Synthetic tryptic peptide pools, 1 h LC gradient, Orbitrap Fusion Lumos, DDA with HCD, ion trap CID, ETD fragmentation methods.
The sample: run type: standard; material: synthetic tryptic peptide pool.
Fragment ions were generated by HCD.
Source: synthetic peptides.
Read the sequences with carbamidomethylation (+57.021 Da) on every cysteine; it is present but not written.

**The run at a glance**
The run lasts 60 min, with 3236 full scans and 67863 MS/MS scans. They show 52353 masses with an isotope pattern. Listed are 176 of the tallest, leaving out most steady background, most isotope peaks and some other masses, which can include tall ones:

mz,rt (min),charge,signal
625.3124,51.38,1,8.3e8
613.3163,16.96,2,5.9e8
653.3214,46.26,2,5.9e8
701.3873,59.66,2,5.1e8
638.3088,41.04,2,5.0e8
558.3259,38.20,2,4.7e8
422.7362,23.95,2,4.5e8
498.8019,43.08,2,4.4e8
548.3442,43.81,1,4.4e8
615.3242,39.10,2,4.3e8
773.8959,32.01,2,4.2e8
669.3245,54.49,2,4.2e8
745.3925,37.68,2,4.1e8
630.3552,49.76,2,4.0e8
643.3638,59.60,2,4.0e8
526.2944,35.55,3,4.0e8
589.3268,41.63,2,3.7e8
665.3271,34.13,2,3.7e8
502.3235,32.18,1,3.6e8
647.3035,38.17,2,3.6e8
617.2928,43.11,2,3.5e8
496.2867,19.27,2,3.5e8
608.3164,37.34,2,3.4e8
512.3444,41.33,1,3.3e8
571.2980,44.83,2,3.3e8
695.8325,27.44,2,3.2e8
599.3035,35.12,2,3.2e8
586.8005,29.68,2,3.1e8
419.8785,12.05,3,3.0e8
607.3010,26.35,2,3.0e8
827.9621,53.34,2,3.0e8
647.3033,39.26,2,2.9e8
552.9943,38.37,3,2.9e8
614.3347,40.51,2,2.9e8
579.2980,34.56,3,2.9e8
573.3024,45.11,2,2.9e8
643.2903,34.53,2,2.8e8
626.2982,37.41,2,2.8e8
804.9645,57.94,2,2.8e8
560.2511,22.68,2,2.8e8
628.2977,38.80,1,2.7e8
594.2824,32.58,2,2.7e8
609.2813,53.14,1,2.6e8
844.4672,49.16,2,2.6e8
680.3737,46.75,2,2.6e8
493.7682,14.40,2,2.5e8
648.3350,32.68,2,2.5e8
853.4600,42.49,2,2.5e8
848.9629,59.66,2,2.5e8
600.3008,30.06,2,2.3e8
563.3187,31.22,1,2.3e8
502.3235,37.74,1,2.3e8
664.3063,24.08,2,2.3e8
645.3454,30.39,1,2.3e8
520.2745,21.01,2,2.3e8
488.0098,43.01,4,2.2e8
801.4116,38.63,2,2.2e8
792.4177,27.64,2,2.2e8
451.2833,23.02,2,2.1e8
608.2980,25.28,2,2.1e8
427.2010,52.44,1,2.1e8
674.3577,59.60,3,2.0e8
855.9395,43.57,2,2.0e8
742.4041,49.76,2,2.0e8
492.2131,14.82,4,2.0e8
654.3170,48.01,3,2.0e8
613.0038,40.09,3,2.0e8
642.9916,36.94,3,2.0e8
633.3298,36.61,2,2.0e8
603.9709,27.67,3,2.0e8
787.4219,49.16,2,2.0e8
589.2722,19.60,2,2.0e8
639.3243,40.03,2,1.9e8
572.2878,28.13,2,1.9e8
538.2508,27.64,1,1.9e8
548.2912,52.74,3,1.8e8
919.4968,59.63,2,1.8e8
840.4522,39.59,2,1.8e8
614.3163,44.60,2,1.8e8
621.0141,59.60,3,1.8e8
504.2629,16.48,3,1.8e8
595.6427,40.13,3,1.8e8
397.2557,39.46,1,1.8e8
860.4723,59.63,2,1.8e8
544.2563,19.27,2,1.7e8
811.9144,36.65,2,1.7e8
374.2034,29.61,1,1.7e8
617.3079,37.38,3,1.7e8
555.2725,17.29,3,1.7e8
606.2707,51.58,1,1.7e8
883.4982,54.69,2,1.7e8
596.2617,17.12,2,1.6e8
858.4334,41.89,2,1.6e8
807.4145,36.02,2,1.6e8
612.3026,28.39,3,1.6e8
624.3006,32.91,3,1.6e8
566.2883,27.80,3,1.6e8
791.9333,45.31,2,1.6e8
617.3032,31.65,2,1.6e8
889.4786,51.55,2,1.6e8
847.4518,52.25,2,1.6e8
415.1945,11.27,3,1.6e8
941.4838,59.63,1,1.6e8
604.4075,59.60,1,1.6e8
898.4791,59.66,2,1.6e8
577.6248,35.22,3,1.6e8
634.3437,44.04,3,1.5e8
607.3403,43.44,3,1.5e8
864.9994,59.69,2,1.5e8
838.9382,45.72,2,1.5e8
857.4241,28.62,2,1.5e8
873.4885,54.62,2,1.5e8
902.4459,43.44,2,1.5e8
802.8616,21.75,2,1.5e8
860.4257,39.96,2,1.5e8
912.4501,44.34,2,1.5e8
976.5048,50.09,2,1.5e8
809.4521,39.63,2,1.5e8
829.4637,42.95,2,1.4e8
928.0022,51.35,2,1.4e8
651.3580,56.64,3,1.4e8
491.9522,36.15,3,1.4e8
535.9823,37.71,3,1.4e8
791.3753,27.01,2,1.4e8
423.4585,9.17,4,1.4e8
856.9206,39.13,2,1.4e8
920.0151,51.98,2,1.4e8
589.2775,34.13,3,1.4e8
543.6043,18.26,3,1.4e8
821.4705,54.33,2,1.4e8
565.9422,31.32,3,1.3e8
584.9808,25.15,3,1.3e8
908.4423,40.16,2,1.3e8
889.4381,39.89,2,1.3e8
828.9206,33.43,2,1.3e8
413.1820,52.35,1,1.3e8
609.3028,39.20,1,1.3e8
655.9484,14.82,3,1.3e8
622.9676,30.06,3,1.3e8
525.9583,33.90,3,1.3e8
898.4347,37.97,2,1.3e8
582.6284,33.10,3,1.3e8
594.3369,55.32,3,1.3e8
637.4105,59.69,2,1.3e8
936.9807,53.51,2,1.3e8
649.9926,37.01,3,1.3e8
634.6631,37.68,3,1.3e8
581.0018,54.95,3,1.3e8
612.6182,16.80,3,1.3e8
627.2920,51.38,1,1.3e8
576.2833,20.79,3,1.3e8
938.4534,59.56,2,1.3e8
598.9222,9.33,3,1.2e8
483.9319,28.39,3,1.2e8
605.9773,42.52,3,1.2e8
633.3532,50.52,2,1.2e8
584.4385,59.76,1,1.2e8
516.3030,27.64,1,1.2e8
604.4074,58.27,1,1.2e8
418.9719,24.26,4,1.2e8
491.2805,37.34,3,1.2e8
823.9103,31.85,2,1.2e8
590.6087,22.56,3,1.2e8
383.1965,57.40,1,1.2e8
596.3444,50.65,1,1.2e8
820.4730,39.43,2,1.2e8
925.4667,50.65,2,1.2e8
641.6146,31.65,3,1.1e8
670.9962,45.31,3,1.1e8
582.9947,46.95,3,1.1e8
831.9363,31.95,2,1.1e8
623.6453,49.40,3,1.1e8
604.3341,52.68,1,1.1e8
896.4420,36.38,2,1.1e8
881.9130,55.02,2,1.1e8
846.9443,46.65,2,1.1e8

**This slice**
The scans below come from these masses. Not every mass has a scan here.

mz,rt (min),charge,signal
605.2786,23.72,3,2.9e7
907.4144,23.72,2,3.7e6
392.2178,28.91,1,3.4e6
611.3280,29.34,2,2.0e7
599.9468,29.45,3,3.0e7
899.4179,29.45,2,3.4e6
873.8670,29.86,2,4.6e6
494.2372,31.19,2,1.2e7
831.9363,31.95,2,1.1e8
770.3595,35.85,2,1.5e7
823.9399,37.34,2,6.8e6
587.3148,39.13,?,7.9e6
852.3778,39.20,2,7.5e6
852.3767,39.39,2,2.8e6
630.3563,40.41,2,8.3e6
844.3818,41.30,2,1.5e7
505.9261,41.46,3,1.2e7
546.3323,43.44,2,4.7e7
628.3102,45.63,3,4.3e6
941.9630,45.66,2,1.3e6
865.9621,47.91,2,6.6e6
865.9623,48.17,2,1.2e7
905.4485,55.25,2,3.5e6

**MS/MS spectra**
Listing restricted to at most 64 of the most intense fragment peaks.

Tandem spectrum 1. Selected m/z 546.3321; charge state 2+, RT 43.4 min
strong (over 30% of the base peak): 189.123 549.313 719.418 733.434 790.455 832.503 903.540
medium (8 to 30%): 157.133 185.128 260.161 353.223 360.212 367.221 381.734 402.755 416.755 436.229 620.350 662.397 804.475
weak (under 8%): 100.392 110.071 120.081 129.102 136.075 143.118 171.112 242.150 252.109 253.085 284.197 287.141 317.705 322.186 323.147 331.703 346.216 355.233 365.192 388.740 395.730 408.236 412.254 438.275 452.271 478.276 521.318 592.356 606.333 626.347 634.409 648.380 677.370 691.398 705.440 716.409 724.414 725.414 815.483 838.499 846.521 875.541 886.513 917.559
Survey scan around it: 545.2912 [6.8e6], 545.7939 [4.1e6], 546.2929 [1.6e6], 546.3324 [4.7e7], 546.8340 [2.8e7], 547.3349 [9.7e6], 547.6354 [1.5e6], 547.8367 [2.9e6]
Best match: IAHNIIAVALG
Confidence in the match: 0.99
Interpreted peaks: 110.071 = immonium H, 157.133 = a2, 171.112 = y2-H2O, 185.128 = b2, 189.123 = y2, 242.150 = y3-H2O, 252.109 = int. HN, 260.161 = y3, 284.197 = int. IAV, 322.186 = b3, 323.147 = int. AHN, 331.703 = b6^2, 355.233 = int. IAVA, 365.192 = int. HNI, 367.221 = b7^2, 408.236 = a4, 412.254 = int. NIIA, 416.755 = b8^2, 436.229 = b4, 452.271 = b9^2, 478.276 = int. HNII, 521.318 = a5, 549.313 = b5, 634.409 = a6, 662.397 = b6, 705.440 = a7, 716.409 = b7-NH3, 733.434 = b7, 815.483 = b8-NH3, 832.503 = b8, 875.541 = a9, 886.513 = b9-NH3, 903.540 = b9

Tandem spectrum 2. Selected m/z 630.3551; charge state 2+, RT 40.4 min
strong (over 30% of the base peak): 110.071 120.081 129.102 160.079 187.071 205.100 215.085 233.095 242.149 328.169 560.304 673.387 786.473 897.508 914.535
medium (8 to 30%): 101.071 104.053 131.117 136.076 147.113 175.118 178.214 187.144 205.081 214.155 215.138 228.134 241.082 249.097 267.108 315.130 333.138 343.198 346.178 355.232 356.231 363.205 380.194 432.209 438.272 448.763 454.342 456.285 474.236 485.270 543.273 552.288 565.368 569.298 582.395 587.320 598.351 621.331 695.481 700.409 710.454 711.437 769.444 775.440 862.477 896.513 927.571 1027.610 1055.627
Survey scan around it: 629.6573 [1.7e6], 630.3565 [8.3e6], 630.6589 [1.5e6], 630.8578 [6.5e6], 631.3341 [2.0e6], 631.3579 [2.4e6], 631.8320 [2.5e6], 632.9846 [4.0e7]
Best match: MTLQLIKVQEG
Confidence in the match: 0.99
Interpreted peaks: 101.071 = immonium Q, 104.053 = immonium M, 187.071 = y2-H2O, 187.144 = int. TL-CO, 205.081 = y2, 205.100 = a2, 214.155 = int. LQ-CO, 215.085 = b2-H2O, 215.138 = int. TL, 228.134 = int. VQ, 233.095 = b2, 242.149 = int. LQ, 315.130 = y3-H2O, 328.169 = b3-H2O, 333.138 = y3, 343.198 = int. TLQ, 346.178 = b3, 355.232 = int. LQL, 356.231 = int. KVQ, 432.209 = y4, 448.763 = y8-H2O^2, 454.342 = int. LIKV, 456.285 = int. TLQL, 474.236 = b4, 485.270 = int. KVQE, 543.273 = y5-NH3, 560.304 = y5, 587.320 = b5, 673.387 = y6, 700.409 = b6, 769.444 = y7-NH3, 786.473 = y7, 896.513 = y8-H2O, 897.508 = y8-NH3, 914.535 = y8, 927.571 = b8, 1027.610 = y9, 1055.627 = b9

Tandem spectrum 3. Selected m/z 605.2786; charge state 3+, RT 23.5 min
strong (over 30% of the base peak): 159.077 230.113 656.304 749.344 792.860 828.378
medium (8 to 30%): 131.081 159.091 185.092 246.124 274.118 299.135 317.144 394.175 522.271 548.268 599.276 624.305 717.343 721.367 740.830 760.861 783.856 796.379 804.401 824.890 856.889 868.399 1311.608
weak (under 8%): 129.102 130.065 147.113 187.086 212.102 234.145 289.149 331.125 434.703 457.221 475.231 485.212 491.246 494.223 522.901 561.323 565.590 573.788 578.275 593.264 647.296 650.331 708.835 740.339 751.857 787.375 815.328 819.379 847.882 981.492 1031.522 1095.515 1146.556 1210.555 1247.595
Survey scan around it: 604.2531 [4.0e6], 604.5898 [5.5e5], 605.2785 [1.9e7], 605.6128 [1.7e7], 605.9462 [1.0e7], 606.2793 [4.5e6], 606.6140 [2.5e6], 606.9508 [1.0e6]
Best match: TGASWTDNIM(ox)AQKCSK
Confidence in the match: 0.99
Interpreted peaks: 129.102 = y1-H2O, 131.081 = a2, 147.113 = y1, 159.077 = b2, 159.091 = immonium W, 212.102 = b3-H2O, 230.113 = b3, 234.145 = y2, 246.124 = int. SW-CO, 274.118 = int. SW, 289.149 = a4, 299.135 = b4-H2O, 317.144 = b4, 331.125 = int. TDN, 394.175 = y3, 434.703 = y7^2, 475.231 = int. M(ox)AQK, 485.212 = b5-H2O, 491.246 = y8^2, 522.271 = y4, 548.268 = y9^2, 599.276 = parent-H2O^3, 624.305 = y11-CH4SO^2, 647.296 = y11-H2O^2, 650.331 = y5, 656.304 = y11^2, 717.343 = y12-CH4SO^2, 721.367 = y6, 740.339 = y12-H2O^2, 740.830 = y12-NH3^2, 749.344 = y12^2, 760.861 = y13-CH4SO^2, 783.856 = y13-H2O^2, 792.860 = y13^2, 796.379 = y14-CH4SO^2, 804.401 = y7-CH4SO, 815.328 = b8-H2O, 819.379 = y14-H2O^2, 824.890 = y15-CH4SO^2, 828.378 = y14^2, 847.882 = y15-H2O^2, 856.889 = y15^2, 868.399 = y7, 981.492 = y8, 1031.522 = y9-CH4SO, 1146.556 = y10-CH4SO, 1210.555 = y10, 1247.595 = y11-CH4SO, 1311.608 = y11

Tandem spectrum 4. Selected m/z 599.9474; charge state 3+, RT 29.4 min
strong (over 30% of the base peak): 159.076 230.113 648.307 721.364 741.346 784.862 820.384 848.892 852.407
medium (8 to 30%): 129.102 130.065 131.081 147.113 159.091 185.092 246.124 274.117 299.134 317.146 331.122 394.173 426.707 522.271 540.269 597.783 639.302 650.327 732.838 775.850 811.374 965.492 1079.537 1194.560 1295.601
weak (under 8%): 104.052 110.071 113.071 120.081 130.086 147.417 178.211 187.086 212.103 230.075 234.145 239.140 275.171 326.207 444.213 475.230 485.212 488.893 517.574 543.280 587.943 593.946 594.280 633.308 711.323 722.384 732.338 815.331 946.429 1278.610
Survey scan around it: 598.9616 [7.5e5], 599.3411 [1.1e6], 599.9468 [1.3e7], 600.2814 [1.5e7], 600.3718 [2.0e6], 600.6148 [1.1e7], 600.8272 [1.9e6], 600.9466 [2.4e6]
Against scan 3, this peptide measures about 15.99 Da lighter. The peaks in common include scan 3's b3, b4, y1, y2, y3, y4, y5 and y6. Shifted by that mass, divided by the ion's charge: scan 3's y7 to 852.407, y7^2 to 426.707, y8 to 965.492, y9^2 to 540.269, y10 to 1194.560.
Best match: TGASWTDNIMAQKCSK
Confidence in the match: 0.99
Interpreted peaks: 104.052 = immonium M, 129.102 = y1-H2O, 130.086 = y1-NH3, 131.081 = a2, 147.113 = y1, 159.076 = b2, 159.091 = immonium W, 212.103 = b3-H2O, 230.075 = int. DN, 230.113 = b3, 234.145 = y2, 246.124 = int. SW-CO, 274.117 = int. SW, 299.134 = b4-H2O, 317.146 = b4, 331.122 = int. TDN, 394.173 = y3, 426.707 = y7^2, 444.213 = int. TDNI, 485.212 = b5-H2O, 522.271 = y4, 540.269 = y9^2, 593.946 = parent-H2O^3, 594.280 = parent-H2O^3 isotope, 597.783 = y10^2, 633.308 = y5-NH3, 639.302 = y11-H2O^2, 648.307 = y11^2, 650.327 = y5, 721.364 = y6, 732.338 = y12-H2O^2, 732.838 = y12-NH3^2, 741.346 = y12^2, 775.850 = y13-H2O^2, 784.862 = y13^2, 811.374 = y14-H2O^2, 815.331 = b8-H2O, 820.384 = y14^2, 848.892 = y15^2, 852.407 = y7, 946.429 = b9, 965.492 = y8, 1079.537 = y9, 1194.560 = y10, 1295.601 = y11

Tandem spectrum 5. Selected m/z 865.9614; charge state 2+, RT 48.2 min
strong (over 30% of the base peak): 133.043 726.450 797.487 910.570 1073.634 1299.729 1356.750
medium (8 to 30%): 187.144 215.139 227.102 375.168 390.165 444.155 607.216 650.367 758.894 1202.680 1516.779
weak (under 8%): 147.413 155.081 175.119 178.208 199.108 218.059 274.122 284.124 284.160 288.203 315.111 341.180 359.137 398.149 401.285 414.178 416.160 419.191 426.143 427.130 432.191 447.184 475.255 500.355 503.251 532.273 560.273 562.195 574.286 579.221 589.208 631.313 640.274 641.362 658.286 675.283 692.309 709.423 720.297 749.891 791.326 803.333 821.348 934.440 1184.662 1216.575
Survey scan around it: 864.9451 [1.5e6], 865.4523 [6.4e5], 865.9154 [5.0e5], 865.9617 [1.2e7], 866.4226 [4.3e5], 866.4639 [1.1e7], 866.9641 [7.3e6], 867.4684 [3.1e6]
Best match: LCGTPEYIAPEVLLR
Confidence in the match: 0.95
Interpreted peaks: 133.043 = immonium C(cam), 175.119 = y1, 199.108 = int. TP, 218.059 = int. CG, 227.102 = int. PE, 274.122 = b2, 288.203 = y2, 390.165 = int. PEY, 401.285 = y3, 414.178 = b4-H2O, 416.160 = int. CGTP, 432.191 = b4, 500.355 = y4, 503.251 = int. PEYI, 574.286 = int. PEYIA, 640.274 = b6-H2O, 641.362 = y11-H2O^2, 650.367 = y11^2, 658.286 = b6, 709.423 = y6-NH3, 726.450 = y6, 797.487 = y7, 803.333 = b7-H2O, 821.348 = b7, 910.570 = y8, 934.440 = b8, 1073.634 = y9, 1184.662 = y10-H2O, 1202.680 = y10, 1299.729 = y11

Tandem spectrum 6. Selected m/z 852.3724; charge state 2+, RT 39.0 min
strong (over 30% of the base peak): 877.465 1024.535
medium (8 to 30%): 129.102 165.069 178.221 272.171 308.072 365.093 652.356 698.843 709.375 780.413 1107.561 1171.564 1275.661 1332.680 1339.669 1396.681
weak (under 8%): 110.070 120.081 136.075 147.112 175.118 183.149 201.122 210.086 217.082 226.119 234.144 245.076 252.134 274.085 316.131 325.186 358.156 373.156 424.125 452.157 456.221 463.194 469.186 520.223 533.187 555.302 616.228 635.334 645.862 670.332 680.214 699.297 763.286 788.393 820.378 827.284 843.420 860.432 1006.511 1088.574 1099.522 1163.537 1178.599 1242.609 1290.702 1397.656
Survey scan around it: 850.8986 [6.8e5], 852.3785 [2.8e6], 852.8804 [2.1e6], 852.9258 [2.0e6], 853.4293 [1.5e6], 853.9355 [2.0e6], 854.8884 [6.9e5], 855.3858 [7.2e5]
Best match: M(ox)CGPAM(ox)FPAGPPWPR
Confidence in the match: 0.90
Interpreted peaks: 120.081 = immonium F, 175.118 = y1, 226.119 = int. GPA, 252.134 = int. GPP, 272.171 = y2, 308.072 = b2, 316.131 = int. PAM(ox), 365.093 = b3, 373.156 = int. GPAM(ox), 463.194 = int. PAM(ox)F, 469.186 = b5-CH4SO, 533.187 = b5, 555.302 = y4, 616.228 = b6-CH4SO, 635.334 = y5-NH3, 652.356 = y5, 670.332 = y12^2, 680.214 = b6, 698.843 = y13^2, 709.375 = y6, 763.286 = b7-CH4SO, 780.413 = y7, 820.378 = parent-CH4SO^2, 827.284 = b7, 860.432 = y8-NH3, 877.465 = y8, 1024.535 = y9, 1107.561 = y10-CH4SO, 1171.564 = y10, 1178.599 = y11-CH4SO, 1242.609 = y11, 1275.661 = y12-CH4SO, 1332.680 = y13-CH4SO, 1339.669 = y12, 1396.681 = y13

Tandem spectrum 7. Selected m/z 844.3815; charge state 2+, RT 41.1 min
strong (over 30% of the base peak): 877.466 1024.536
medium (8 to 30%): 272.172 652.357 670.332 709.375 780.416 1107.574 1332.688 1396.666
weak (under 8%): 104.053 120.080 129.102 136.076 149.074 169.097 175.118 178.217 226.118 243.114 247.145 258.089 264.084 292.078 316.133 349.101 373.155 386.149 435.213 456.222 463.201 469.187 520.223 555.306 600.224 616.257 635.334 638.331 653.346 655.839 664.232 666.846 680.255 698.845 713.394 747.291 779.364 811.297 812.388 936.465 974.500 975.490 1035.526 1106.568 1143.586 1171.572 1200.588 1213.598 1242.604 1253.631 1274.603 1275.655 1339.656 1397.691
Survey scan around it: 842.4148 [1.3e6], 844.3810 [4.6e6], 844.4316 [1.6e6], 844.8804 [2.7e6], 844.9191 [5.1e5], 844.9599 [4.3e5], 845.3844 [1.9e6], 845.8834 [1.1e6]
Against scan 6, the neutral mass is about 15.98 Da lighter. The peaks in common include that scan's y8, y9, y10, y11, y12, y12^2, y13 and y13^2. Moved by the same mass: scan 6's b3 to 349.101, b6 to 664.232, b7 to 811.297.
Best match: MCGPAM(ox)FPAGPPWPR
Confidence in the match: 0.99
Interpreted peaks: 104.053 = immonium M, 120.080 = immonium F, 169.097 = int. PA, 175.118 = y1, 226.118 = int. GPA, 264.084 = a2, 272.172 = y2, 292.078 = b2, 316.133 = int. PAM(ox), 349.101 = b3, 373.155 = int. GPAM(ox), 386.149 = int. CGPA, 463.201 = int. PAM(ox)F, 555.306 = y4, 600.224 = b6-CH4SO, 635.334 = y5-NH3, 638.331 = y12-CH4SO^2, 652.357 = y5, 664.232 = b6, 666.846 = y13-CH4SO^2, 670.332 = y12^2, 698.845 = y13^2, 709.375 = y6, 747.291 = b7-CH4SO, 780.416 = y7, 811.297 = b7, 812.388 = parent-CH4SO^2, 877.466 = y8, 1024.536 = y9, 1107.574 = y10-CH4SO, 1171.572 = y10, 1242.604 = y11, 1275.655 = y12-CH4SO, 1332.688 = y13-CH4SO, 1339.656 = y12, 1396.666 = y13, 1397.691 = y13 isotope
Likely interfering peptide: SALYFAVSNSDLSSVK/2 at m/z 844.43, with 936.465 = y9, 1035.526 = y10, 1106.568 = y11, 1253.631 = y12

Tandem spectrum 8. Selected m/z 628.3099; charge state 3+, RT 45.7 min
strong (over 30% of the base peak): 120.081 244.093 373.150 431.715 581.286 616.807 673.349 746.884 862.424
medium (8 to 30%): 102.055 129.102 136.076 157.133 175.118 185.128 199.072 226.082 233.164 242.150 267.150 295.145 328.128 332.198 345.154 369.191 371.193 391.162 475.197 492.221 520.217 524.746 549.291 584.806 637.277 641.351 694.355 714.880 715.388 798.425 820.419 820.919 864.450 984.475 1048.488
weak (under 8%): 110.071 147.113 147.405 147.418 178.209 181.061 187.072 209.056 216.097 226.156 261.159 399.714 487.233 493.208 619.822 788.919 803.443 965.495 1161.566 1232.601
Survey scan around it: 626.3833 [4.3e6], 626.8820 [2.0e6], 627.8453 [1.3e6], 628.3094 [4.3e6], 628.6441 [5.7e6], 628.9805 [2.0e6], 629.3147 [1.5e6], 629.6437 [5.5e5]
Best match: ENFFIALGEPKWM(ox)ER
Confidence in the match: 0.99
Interpreted peaks: 102.055 = a1, 120.081 = immonium F, 157.133 = int. IA-CO, 175.118 = y1, 185.128 = int. IA, 187.072 = int. GE, 216.097 = a2, 226.082 = b2-H2O, 226.156 = int. PK, 233.164 = int. FI-CO, 242.150 = int. ALG, 244.093 = b2, 261.159 = int. FI, 267.150 = int. FF-CO, 295.145 = int. FF, 332.198 = int. FIA, 371.193 = int. ALGE, 373.150 = b3-H2O, 391.162 = b3, 399.714 = y6-CH4SO^2, 431.715 = y6^2, 487.233 = y7-H2O^2, 520.217 = b4-H2O, 524.746 = y8^2, 549.291 = y9-CH4SO^2, 581.286 = y9^2, 584.806 = y10-CH4SO^2, 616.807 = y10^2, 637.277 = y4, 641.351 = y11-CH4SO^2, 673.349 = y11^2, 714.880 = y12-CH4SO^2, 715.388 = y12-CH4SO^2 isotope, 746.884 = y12^2, 798.425 = y6-CH4SO, 820.419 = y13^2, 820.919 = y13^2 isotope, 862.424 = y6, 984.475 = y8-CH4SO, 1048.488 = y8, 1161.566 = y9, 1232.601 = y10

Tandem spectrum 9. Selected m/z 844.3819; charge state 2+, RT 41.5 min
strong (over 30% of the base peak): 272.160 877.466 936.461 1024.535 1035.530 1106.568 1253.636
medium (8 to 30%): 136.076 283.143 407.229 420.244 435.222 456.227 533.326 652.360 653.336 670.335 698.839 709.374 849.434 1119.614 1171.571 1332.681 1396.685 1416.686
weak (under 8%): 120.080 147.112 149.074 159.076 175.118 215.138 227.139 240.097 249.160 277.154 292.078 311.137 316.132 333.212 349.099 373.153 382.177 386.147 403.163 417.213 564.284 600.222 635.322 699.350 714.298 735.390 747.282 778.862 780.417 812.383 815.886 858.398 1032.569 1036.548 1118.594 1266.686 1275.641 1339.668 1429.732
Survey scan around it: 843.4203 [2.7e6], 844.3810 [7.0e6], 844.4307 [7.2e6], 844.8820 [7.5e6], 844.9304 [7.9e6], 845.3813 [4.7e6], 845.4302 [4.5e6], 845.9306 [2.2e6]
The same precursor as scan 7 and at about the same time. Shared peaks include that scan's y7, y8, y9, y10, y12, y12^2, y13 and y13^2.
Best match: MCGPAM(ox)FPAGPPWPR
Confidence in the match: 0.99
Interpreted peaks: 120.080 = immonium F, 175.118 = y1, 292.078 = b2, 316.132 = int. PAM(ox), 349.099 = b3, 373.153 = int. GPAM(ox), 386.147 = int. CGPA, 600.222 = b6-CH4SO, 635.322 = y5-NH3, 652.360 = y5, 670.335 = y12^2, 698.839 = y13^2, 699.350 = y13^2 isotope, 709.374 = y6, 778.862 = y14^2, 780.417 = y7, 812.383 = parent-CH4SO^2, 877.466 = y8, 1024.535 = y9, 1171.571 = y10, 1332.681 = y13-CH4SO, 1339.668 = y12, 1396.685 = y13
Likely interfering peptide: SALYFAVSNSDLSSVK/2 at m/z 844.43, with 147.112 = y1, 159.076 = b2, 272.160 = b3, 333.212 = y3, 420.244 = y4, 435.222 = b4, 533.326 = y5, 653.336 = b6, 735.390 = y7, 849.434 = y8, 936.461 = y9, 1035.530 = y10, 1106.568 = y11, 1253.636 = y12, 1416.686 = y13

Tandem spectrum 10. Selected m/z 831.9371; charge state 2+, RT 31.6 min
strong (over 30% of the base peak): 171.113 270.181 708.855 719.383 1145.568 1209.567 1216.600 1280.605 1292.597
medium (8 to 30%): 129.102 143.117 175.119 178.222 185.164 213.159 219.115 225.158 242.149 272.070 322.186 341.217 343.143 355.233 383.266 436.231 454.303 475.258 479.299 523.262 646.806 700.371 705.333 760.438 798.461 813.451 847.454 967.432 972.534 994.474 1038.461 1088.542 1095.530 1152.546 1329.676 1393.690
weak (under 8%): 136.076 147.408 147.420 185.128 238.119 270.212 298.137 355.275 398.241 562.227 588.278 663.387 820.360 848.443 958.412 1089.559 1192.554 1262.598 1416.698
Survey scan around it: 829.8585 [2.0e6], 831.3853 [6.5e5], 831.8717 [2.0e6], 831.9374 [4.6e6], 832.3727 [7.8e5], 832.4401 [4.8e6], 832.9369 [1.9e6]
Best match: AVVIAGGTM(ox)QPVSNFR
Confidence in the match: 0.99
Interpreted peaks: 143.117 = a2, 171.113 = b2, 175.119 = y1, 185.128 = int. IA, 185.164 = int. VI-CO, 213.159 = int. VI, 242.149 = int. IAG, 270.181 = b3, 322.186 = y2, 341.217 = int. VIAG, 355.275 = a4, 383.266 = b4, 436.231 = y3, 454.303 = b5, 523.262 = y4, 719.383 = y6, 994.474 = y8, 1088.542 = y10-CH4SO, 1089.559 = y10-CH4SO isotope, 1095.530 = y9, 1145.568 = y11-CH4SO, 1152.546 = y10, 1209.567 = y11, 1216.600 = y12-CH4SO, 1262.598 = y12-H2O, 1280.605 = y12, 1329.676 = y13-CH4SO, 1393.690 = y13

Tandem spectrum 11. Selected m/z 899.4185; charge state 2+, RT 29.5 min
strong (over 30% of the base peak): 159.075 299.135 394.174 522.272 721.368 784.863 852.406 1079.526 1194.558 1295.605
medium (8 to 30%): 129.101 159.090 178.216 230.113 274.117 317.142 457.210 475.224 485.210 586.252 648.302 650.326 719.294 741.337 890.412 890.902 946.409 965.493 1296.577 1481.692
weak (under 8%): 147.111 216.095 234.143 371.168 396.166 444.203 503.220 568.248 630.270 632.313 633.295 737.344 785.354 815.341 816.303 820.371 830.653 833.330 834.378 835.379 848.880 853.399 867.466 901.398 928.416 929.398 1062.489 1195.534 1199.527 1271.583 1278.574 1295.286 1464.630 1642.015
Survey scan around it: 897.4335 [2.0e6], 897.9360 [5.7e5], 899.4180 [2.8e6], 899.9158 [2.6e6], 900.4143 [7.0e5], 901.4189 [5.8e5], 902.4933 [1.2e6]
Same neutral mass as scan 4, in a different charge state and at about the same time. Shared peaks include scan 4's y9, y10, y11, y11^2, y12^2, y13^2, y14^2 and y15^2.
Best match: TGASWTDNIMAQKCSK
Confidence in the match: 0.99
Interpreted peaks: 129.101 = y1-H2O, 147.111 = y1, 159.075 = b2, 159.090 = immonium W, 216.095 = int. GAS, 230.113 = b3, 234.143 = y2, 274.117 = int. SW, 299.135 = b4-H2O, 317.142 = b4, 394.174 = y3, 444.203 = int. TDNI, 475.224 = a5, 485.210 = b5-H2O, 503.220 = b5, 522.272 = y4, 586.252 = b6-H2O, 632.313 = y5-H2O, 633.295 = y5-NH3, 648.302 = y11^2, 650.326 = y5, 719.294 = b7, 721.368 = y6, 741.337 = y12^2, 784.863 = y13^2, 785.354 = y13^2 isotope, 815.341 = b8-H2O, 816.303 = b8-NH3, 820.371 = y14^2, 833.330 = b8, 834.378 = y7-H2O, 835.379 = y7-NH3, 848.880 = y15^2, 852.406 = y7, 853.399 = y7 isotope, 890.412 = parent-H2O^2, 890.902 = parent-NH3^2, 928.416 = b9-H2O, 929.398 = b9-NH3, 946.409 = b9, 965.493 = y8, 1062.489 = y9-NH3, 1079.526 = y9, 1194.558 = y10, 1278.574 = y11-NH3, 1295.605 = y11, 1464.630 = y12-NH3, 1481.692 = y12

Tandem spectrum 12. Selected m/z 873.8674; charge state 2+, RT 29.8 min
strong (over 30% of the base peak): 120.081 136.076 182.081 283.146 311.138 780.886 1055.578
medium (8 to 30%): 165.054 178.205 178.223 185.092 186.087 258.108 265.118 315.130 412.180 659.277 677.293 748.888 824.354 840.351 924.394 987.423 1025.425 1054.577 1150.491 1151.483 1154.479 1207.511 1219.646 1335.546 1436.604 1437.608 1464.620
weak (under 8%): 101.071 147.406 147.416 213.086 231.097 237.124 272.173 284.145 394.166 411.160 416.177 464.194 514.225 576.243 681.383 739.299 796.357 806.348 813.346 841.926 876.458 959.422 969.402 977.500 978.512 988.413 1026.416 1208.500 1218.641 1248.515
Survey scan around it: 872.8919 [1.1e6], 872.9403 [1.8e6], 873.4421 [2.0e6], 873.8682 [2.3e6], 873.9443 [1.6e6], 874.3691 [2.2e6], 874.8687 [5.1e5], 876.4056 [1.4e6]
Best match: FYTSSTHYYGQETY
Confidence in the match: 0.99
Interpreted peaks: 101.071 = immonium Q, 120.081 = immonium F, 136.076 = immonium Y, 182.081 = y1, 186.087 = int. GQ, 213.086 = int. ET-H2O, 231.097 = int. ET, 258.108 = int. QE, 265.118 = y2-H2O, 283.146 = a2, 284.145 = a2 isotope, 311.138 = b2, 315.130 = int. GQE, 394.166 = b3-H2O, 412.180 = b3, 416.177 = int. GQET, 464.194 = int. HYY, 659.277 = b11-H2O^2, 796.357 = a7, 806.348 = b7-H2O, 824.354 = b7, 959.422 = a8, 969.402 = b8-H2O, 987.423 = b8, 988.413 = b8 isotope, 1150.491 = b9, 1151.483 = b9 isotope, 1207.511 = b10, 1208.500 = b10 isotope, 1248.515 = y10, 1335.546 = b11, 1436.604 = y12, 1437.608 = y12 isotope, 1464.620 = b12

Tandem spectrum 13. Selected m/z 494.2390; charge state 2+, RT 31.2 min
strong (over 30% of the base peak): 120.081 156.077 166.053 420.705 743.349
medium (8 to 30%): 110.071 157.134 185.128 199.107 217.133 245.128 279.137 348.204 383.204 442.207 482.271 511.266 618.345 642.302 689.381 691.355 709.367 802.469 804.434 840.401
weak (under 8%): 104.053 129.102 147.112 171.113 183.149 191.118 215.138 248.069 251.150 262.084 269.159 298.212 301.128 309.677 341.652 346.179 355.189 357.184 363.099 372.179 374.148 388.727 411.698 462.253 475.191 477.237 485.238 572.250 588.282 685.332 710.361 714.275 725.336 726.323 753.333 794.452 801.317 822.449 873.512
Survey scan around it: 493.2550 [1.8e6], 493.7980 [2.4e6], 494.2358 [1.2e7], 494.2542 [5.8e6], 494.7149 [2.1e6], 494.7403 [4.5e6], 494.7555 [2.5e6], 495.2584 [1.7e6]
Best match: FPTCVNLH
Confidence in the match: 0.99
Interpreted peaks: 110.071 = immonium H, 120.081 = immonium F, 156.077 = y1, 171.113 = int. PT-CO, 199.107 = int. PT, 217.133 = a2, 245.128 = b2, 251.150 = y2-H2O, 262.084 = int. TC, 269.159 = y2, 346.179 = b3, 372.179 = y6^2, 374.148 = int. CVN, 383.204 = y3, 411.698 = y7-H2O^2, 420.705 = y7^2, 475.191 = int. TCVN, 482.271 = y4, 485.238 = parent-H2O^2, 572.250 = int. PTCVN, 642.302 = y5, 685.332 = int. PTCVNL, 725.336 = y6-H2O, 726.323 = y6-NH3, 743.349 = y6, 840.401 = y7

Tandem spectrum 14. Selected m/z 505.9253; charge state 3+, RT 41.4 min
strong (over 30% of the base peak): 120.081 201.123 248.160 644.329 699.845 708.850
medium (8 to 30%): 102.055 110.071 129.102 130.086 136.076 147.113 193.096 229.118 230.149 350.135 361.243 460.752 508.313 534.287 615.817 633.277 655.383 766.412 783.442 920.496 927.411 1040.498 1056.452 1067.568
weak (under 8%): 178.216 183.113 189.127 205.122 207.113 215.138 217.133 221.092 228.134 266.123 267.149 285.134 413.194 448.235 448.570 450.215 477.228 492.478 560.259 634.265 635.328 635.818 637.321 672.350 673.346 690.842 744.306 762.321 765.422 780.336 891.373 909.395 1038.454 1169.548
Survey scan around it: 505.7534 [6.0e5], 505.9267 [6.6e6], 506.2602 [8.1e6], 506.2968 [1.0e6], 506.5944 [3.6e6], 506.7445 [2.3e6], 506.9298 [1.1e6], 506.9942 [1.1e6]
Best match: VEGYFHQFFLTK
Confidence in the match: 0.99
Interpreted peaks: 102.055 = immonium E, 110.071 = immonium H, 120.081 = immonium F, 129.102 = y1-H2O, 130.086 = y1-NH3, 136.076 = immonium Y, 147.113 = y1, 193.096 = int. GY-CO, 201.123 = a2, 215.138 = int. LT, 221.092 = int. GY, 229.118 = b2, 230.149 = y2-H2O, 248.160 = y2, 266.123 = int. HQ, 285.134 = int. FH, 350.135 = int. EGY, 361.243 = y3, 413.194 = int. FHQ, 460.752 = y7^2, 508.313 = y4, 534.287 = y8^2, 560.259 = int. FHQF, 615.817 = y9^2, 635.328 = y10-H2O^2, 635.818 = y10-NH3^2, 644.329 = y10^2, 655.383 = y5, 699.845 = y11-H2O^2, 708.850 = y11^2, 765.422 = y6-H2O, 766.412 = y6-NH3, 783.442 = y6, 920.496 = y7, 1067.568 = y8

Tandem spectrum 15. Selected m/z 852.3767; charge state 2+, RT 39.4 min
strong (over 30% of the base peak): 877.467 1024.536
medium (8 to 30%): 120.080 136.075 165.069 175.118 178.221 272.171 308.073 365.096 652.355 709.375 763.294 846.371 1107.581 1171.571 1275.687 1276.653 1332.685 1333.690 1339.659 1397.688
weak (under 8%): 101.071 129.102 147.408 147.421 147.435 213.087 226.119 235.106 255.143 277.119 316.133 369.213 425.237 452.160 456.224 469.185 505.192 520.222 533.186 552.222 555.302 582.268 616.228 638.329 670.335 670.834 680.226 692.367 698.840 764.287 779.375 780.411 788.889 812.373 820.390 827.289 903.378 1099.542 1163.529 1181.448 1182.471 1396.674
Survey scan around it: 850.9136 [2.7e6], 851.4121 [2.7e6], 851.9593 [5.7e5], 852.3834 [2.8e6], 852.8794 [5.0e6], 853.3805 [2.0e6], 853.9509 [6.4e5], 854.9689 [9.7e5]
The same precursor as scan 6 and at about the same time. Recurring here: scan 6's y7, y8, y9, y10, y12, y12^2, y13 and y13^2.
Best match: M(ox)CGPAM(ox)FPAGPPWPR
Confidence in the match: 0.99
Interpreted peaks: 120.080 = immonium F, 175.118 = y1, 226.119 = int. GPA, 255.143 = y2-NH3, 272.171 = y2, 308.073 = b2, 316.133 = int. PAM(ox), 365.096 = b3, 469.185 = b5-CH4SO, 505.192 = a5, 533.186 = b5, 555.302 = y4, 616.228 = b6-CH4SO, 638.329 = y12-CH4SO^2, 652.355 = y5, 670.335 = y12^2, 670.834 = y12^2 isotope, 680.226 = b6, 698.840 = y13^2, 709.375 = y6, 763.294 = b7-CH4SO, 764.287 = b7-CH4SO isotope, 780.411 = y7, 827.289 = b7, 877.467 = y8, 1024.536 = y9, 1107.581 = y10-CH4SO, 1171.571 = y10, 1332.685 = y13-CH4SO, 1333.690 = y13-CH4SO isotope, 1339.659 = y12, 1396.674 = y13, 1397.688 = y13 isotope

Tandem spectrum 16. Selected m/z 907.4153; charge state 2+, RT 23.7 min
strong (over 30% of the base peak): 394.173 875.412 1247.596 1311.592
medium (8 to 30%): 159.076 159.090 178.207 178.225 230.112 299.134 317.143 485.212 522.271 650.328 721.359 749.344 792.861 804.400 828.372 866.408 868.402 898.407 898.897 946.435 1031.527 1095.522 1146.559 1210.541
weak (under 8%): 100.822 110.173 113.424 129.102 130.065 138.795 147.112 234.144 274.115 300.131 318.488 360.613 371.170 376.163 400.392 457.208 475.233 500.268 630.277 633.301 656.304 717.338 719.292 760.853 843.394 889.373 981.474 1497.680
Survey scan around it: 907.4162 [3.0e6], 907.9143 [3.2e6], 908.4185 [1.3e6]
The same neutral mass as scan 3, in a different charge state and at about the same time. Shared peaks include that scan's y7, y8, y10, y11, y11^2, y12^2, y13^2 and y14^2.
Best match: TGASWTDNIM(ox)AQKCSK
Confidence in the match: 0.99
Interpreted peaks: 129.102 = y1-H2O, 147.112 = y1, 159.076 = b2, 159.090 = immonium W, 230.112 = b3, 234.144 = y2, 274.115 = int. SW, 299.134 = b4-H2O, 317.143 = b4, 376.163 = y3-H2O, 394.173 = y3, 475.233 = int. M(ox)AQK, 485.212 = b5-H2O, 522.271 = y4, 633.301 = y5-NH3, 650.328 = y5, 656.304 = y11^2, 717.338 = y12-CH4SO^2, 719.292 = b7, 721.359 = y6, 749.344 = y12^2, 760.853 = y13-CH4SO^2, 792.861 = y13^2, 804.400 = y7-CH4SO, 828.372 = y14^2, 868.402 = y7, 875.412 = parent-CH4SO^2, 898.407 = parent-H2O^2, 898.897 = parent-NH3^2, 946.435 = b9, 981.474 = y8, 1031.527 = y9-CH4SO, 1095.522 = y9, 1146.559 = y10-CH4SO, 1210.541 = y10, 1247.596 = y11-CH4SO, 1311.592 = y11, 1497.680 = y12

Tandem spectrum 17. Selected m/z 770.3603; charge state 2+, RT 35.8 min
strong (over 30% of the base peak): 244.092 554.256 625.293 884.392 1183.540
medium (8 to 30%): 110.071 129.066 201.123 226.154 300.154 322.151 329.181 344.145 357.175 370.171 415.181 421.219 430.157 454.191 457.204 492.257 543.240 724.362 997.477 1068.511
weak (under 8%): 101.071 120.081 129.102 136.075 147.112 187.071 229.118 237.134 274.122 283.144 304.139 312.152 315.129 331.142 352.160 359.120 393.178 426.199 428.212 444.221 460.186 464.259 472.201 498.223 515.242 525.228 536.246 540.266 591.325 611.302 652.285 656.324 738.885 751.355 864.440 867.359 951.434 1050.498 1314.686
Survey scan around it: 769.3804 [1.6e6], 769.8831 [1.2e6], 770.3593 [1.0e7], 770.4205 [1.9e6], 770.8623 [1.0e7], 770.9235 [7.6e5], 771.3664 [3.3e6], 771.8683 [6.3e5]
Best match: GADIDALCVAPSHVD
Confidence in the match: 0.99
Interpreted peaks: 101.071 = a2, 110.071 = immonium H, 129.066 = b2, 187.071 = int. AD, 201.123 = int. DI-CO, 229.118 = int. DI, 237.134 = int. HV, 244.092 = b3, 274.122 = int. LC, 300.154 = int. ADI, 304.139 = int. PSH-H2O, 322.151 = int. PSH, 329.181 = a4, 331.142 = int. CVA, 344.145 = int. DID, 352.160 = y3-H2O, 357.175 = b4, 370.171 = y3, 415.181 = int. ADID, 421.219 = int. PSHV, 444.221 = int. ALCV, 454.191 = b5-H2O, 457.204 = y4, 460.186 = int. DALC, 472.201 = b5, 515.242 = a6, 525.228 = b6-H2O, 536.246 = y5-H2O, 543.240 = b6, 554.256 = y5, 625.293 = y6, 656.324 = b7, 724.362 = y7, 884.392 = y8, 997.477 = y9, 1050.498 = y10-H2O, 1068.511 = y10, 1183.540 = y11

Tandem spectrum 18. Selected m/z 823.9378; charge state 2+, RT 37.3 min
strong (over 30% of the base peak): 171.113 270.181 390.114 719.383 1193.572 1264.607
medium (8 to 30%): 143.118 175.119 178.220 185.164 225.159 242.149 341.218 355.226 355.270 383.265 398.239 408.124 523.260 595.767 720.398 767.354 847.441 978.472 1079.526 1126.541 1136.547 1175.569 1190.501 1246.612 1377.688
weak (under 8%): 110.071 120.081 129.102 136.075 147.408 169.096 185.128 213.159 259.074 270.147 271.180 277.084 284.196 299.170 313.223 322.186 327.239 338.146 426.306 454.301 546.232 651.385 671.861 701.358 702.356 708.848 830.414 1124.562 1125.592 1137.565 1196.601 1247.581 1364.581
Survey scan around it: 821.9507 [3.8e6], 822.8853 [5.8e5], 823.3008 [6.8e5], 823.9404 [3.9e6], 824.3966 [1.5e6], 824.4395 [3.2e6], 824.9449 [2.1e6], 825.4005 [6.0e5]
Relative to scan 10, this peptide measures about 16.00 Da lighter. Recurring here: that scan's b2, b3, b4, b5, y1, y2, y4 and y6. Moved by the same mass: that scan's y8 to 978.472, y9 to 1079.526, y10 to 1136.547, y11 to 1193.572, y12 to 1264.607.
Best match: AVVIAGGTMQPVSNFR
Confidence in the match: 0.99
Interpreted peaks: 120.081 = immonium F, 143.118 = a2, 171.113 = b2, 175.119 = y1, 185.128 = int. IA, 185.164 = int. VI-CO, 213.159 = int. VI, 242.149 = int. IAG, 270.181 = b3, 271.180 = b3 isotope, 284.196 = int. VIA, 299.170 = int. IAGG, 322.186 = y2, 341.218 = int. VIAG, 355.270 = a4, 383.265 = b4, 426.306 = a5, 454.301 = b5, 523.260 = y4, 651.385 = b8-H2O, 702.356 = y6-NH3, 719.383 = y6, 720.398 = y6 isotope, 830.414 = y7-NH3, 847.441 = y7, 978.472 = y8, 1079.526 = y9, 1136.547 = y10, 1137.565 = y10 isotope, 1175.569 = y11-H2O, 1193.572 = y11, 1247.581 = y12-NH3, 1264.607 = y12, 1377.688 = y13

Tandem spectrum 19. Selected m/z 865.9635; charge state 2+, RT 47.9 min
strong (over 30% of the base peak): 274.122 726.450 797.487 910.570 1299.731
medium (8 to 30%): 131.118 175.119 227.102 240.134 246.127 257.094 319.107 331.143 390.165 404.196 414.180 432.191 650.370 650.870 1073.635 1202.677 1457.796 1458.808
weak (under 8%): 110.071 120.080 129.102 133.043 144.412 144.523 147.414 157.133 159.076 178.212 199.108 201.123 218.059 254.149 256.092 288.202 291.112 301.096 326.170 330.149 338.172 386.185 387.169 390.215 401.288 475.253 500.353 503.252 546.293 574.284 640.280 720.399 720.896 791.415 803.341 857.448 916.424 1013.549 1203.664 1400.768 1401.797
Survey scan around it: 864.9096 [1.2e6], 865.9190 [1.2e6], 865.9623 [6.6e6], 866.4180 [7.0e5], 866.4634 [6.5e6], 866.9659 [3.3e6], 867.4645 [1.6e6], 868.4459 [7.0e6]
Same precursor as scan 5 and at about the same time. Recurring here: scan 5's y4, y6, y7, y8, y9, y10, y11 and y11^2.
Best match: LCGTPEYIAPEVLLR
Confidence in the match: 0.99
Interpreted peaks: 133.043 = immonium C(cam), 159.076 = int. GT, 175.119 = y1, 199.108 = int. TP, 218.059 = int. CG, 227.102 = int. PE, 246.127 = a2, 274.122 = b2, 288.202 = y2, 301.096 = int. CGT-H2O, 319.107 = int. CGT, 326.170 = int. PEV, 331.143 = b3, 390.165 = int. PEY, 401.288 = y3, 404.196 = a4, 414.180 = b4-H2O, 432.191 = b4, 500.353 = y4, 503.252 = int. PEYI, 574.284 = int. PEYIA, 640.280 = b6-H2O, 650.370 = y11^2, 650.870 = y11^2 isotope, 720.399 = y13-H2O^2, 720.896 = y13-NH3^2, 726.450 = y6, 797.487 = y7, 803.341 = b7-H2O, 857.448 = parent-NH3^2, 910.570 = y8, 916.424 = b8-H2O, 1073.635 = y9, 1202.677 = y10, 1203.664 = y10 isotope, 1299.731 = y11, 1400.768 = y12, 1457.796 = y13, 1458.808 = y13 isotope

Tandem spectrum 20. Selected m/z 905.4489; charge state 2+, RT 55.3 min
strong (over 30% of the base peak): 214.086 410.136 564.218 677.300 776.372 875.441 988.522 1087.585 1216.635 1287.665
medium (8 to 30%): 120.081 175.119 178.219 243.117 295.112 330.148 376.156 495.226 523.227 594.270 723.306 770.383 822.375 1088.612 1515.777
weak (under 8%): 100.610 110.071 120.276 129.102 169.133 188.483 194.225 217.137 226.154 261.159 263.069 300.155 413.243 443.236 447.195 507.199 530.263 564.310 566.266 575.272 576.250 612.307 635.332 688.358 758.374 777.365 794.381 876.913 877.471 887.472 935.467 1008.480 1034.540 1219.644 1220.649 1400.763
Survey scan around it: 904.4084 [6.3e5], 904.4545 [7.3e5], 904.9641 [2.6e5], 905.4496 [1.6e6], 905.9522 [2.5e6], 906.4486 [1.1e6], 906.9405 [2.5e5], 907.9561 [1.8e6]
Best match: FM(ox)DLAEVIVVIGGCDR
Confidence in the match: 0.99
Interpreted peaks: 120.081 = immonium F, 175.119 = y1, 263.069 = int. M(ox)D, 295.112 = b2, 300.155 = int. DLA, 376.156 = int. M(ox)DL, 410.136 = b3, 413.243 = int. LAEV, 447.195 = int. M(ox)DLA, 495.226 = a4, 507.199 = y4, 523.227 = b4, 530.263 = b5-CH4SO, 564.218 = y5, 566.266 = a5, 576.250 = b5-H2O, 594.270 = b5, 635.332 = y12-H2O^2, 677.300 = y6, 723.306 = b6, 758.374 = y14^2, 776.372 = y7, 777.365 = y7 isotope, 794.381 = a7, 822.375 = b7, 875.441 = y8, 935.467 = b8, 988.522 = y9, 1034.540 = b9, 1087.585 = y10, 1216.635 = y11, 1287.665 = y12, 1400.763 = y13, 1515.777 = y14

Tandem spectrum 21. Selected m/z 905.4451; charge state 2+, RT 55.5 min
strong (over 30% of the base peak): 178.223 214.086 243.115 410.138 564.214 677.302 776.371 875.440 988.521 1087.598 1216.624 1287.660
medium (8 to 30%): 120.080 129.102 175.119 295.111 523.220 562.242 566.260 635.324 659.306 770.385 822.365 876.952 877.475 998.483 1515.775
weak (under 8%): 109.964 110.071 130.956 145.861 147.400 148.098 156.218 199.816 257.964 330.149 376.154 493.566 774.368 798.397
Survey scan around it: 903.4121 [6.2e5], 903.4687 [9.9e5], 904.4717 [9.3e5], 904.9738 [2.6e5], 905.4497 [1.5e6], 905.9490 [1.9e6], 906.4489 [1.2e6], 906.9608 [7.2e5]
Same precursor as scan 20 and at about the same time. Shared peaks include scan 20's y6, y7, y8, y9, y10, y11, y12 and y14.
Best match: FM(ox)DLAEVIVVIGGCDR
Confidence in the match: 0.99
Interpreted peaks: 120.080 = immonium F, 175.119 = y1, 295.111 = b2, 376.154 = int. M(ox)DL, 410.138 = b3, 523.220 = b4, 564.214 = y5, 635.324 = y12-H2O^2, 659.306 = b6-CH4SO, 677.302 = y6, 776.371 = y7, 822.365 = b7, 875.440 = y8, 988.521 = y9, 1087.598 = y10, 1216.624 = y11, 1287.660 = y12, 1515.775 = y14

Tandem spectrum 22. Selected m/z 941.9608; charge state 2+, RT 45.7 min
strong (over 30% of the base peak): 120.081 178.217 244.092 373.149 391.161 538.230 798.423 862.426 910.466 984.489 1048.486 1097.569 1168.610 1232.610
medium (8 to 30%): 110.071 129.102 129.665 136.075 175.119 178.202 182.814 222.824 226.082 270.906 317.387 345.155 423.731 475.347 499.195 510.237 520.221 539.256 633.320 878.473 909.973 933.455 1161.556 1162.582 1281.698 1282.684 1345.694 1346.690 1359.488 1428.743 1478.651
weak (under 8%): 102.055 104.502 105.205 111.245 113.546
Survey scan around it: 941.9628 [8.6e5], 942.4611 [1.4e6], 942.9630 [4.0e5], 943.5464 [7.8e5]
Same neutral mass as scan 8, at another charge and at about the same time. Shared peaks include that scan's b2, b3, y1, y6, y8 and y10.
Best match: ENFFIALGEPKWM(ox)ER
Confidence in the match: 0.98
Interpreted peaks: 102.055 = a1, 120.081 = immonium F, 175.119 = y1, 226.082 = b2-H2O, 244.092 = b2, 373.149 = b3-H2O, 391.161 = b3, 510.237 = a4, 520.221 = b4-H2O, 538.230 = b4, 798.423 = y6-CH4SO, 862.426 = y6, 909.973 = parent-CH4SO^2, 933.455 = parent-NH3^2, 984.489 = y8-CH4SO, 1048.486 = y8, 1097.569 = y9-CH4SO, 1168.610 = y10-CH4SO, 1232.610 = y10, 1281.698 = y11-CH4SO, 1282.684 = y11-CH4SO isotope, 1345.694 = y11, 1346.690 = y11 isotope

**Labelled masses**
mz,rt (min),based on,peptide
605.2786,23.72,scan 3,TGASWTDNIM(ox)AQKCSK
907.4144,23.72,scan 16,TGASWTDNIM(ox)AQKCSK
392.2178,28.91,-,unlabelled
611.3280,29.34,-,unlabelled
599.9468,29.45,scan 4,TGASWTDNIMAQKCSK
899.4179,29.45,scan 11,TGASWTDNIMAQKCSK
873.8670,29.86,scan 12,FYTSSTHYYGQETY
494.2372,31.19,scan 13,FPTCVNLH
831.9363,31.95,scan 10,AVVIAGGTM(ox)QPVSNFR
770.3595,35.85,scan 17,GADIDALCVAPSHVD
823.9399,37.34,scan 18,AVVIAGGTMQPVSNFR
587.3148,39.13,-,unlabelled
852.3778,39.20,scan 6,M(ox)CGPAM(ox)FPAGPPWPR
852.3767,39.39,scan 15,M(ox)CGPAM(ox)FPAGPPWPR
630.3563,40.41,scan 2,MTLQLIKVQEG
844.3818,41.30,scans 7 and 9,MCGPAM(ox)FPAGPPWPR
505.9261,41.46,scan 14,VEGYFHQFFLTK
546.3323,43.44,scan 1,IAHNIIAVALG
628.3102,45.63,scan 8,ENFFIALGEPKWM(ox)ER
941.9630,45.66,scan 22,ENFFIALGEPKWM(ox)ER
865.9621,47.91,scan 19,LCGTPEYIAPEVLLR
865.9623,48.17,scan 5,LCGTPEYIAPEVLLR
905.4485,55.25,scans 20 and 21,FM(ox)DLAEVIVVIGGCDR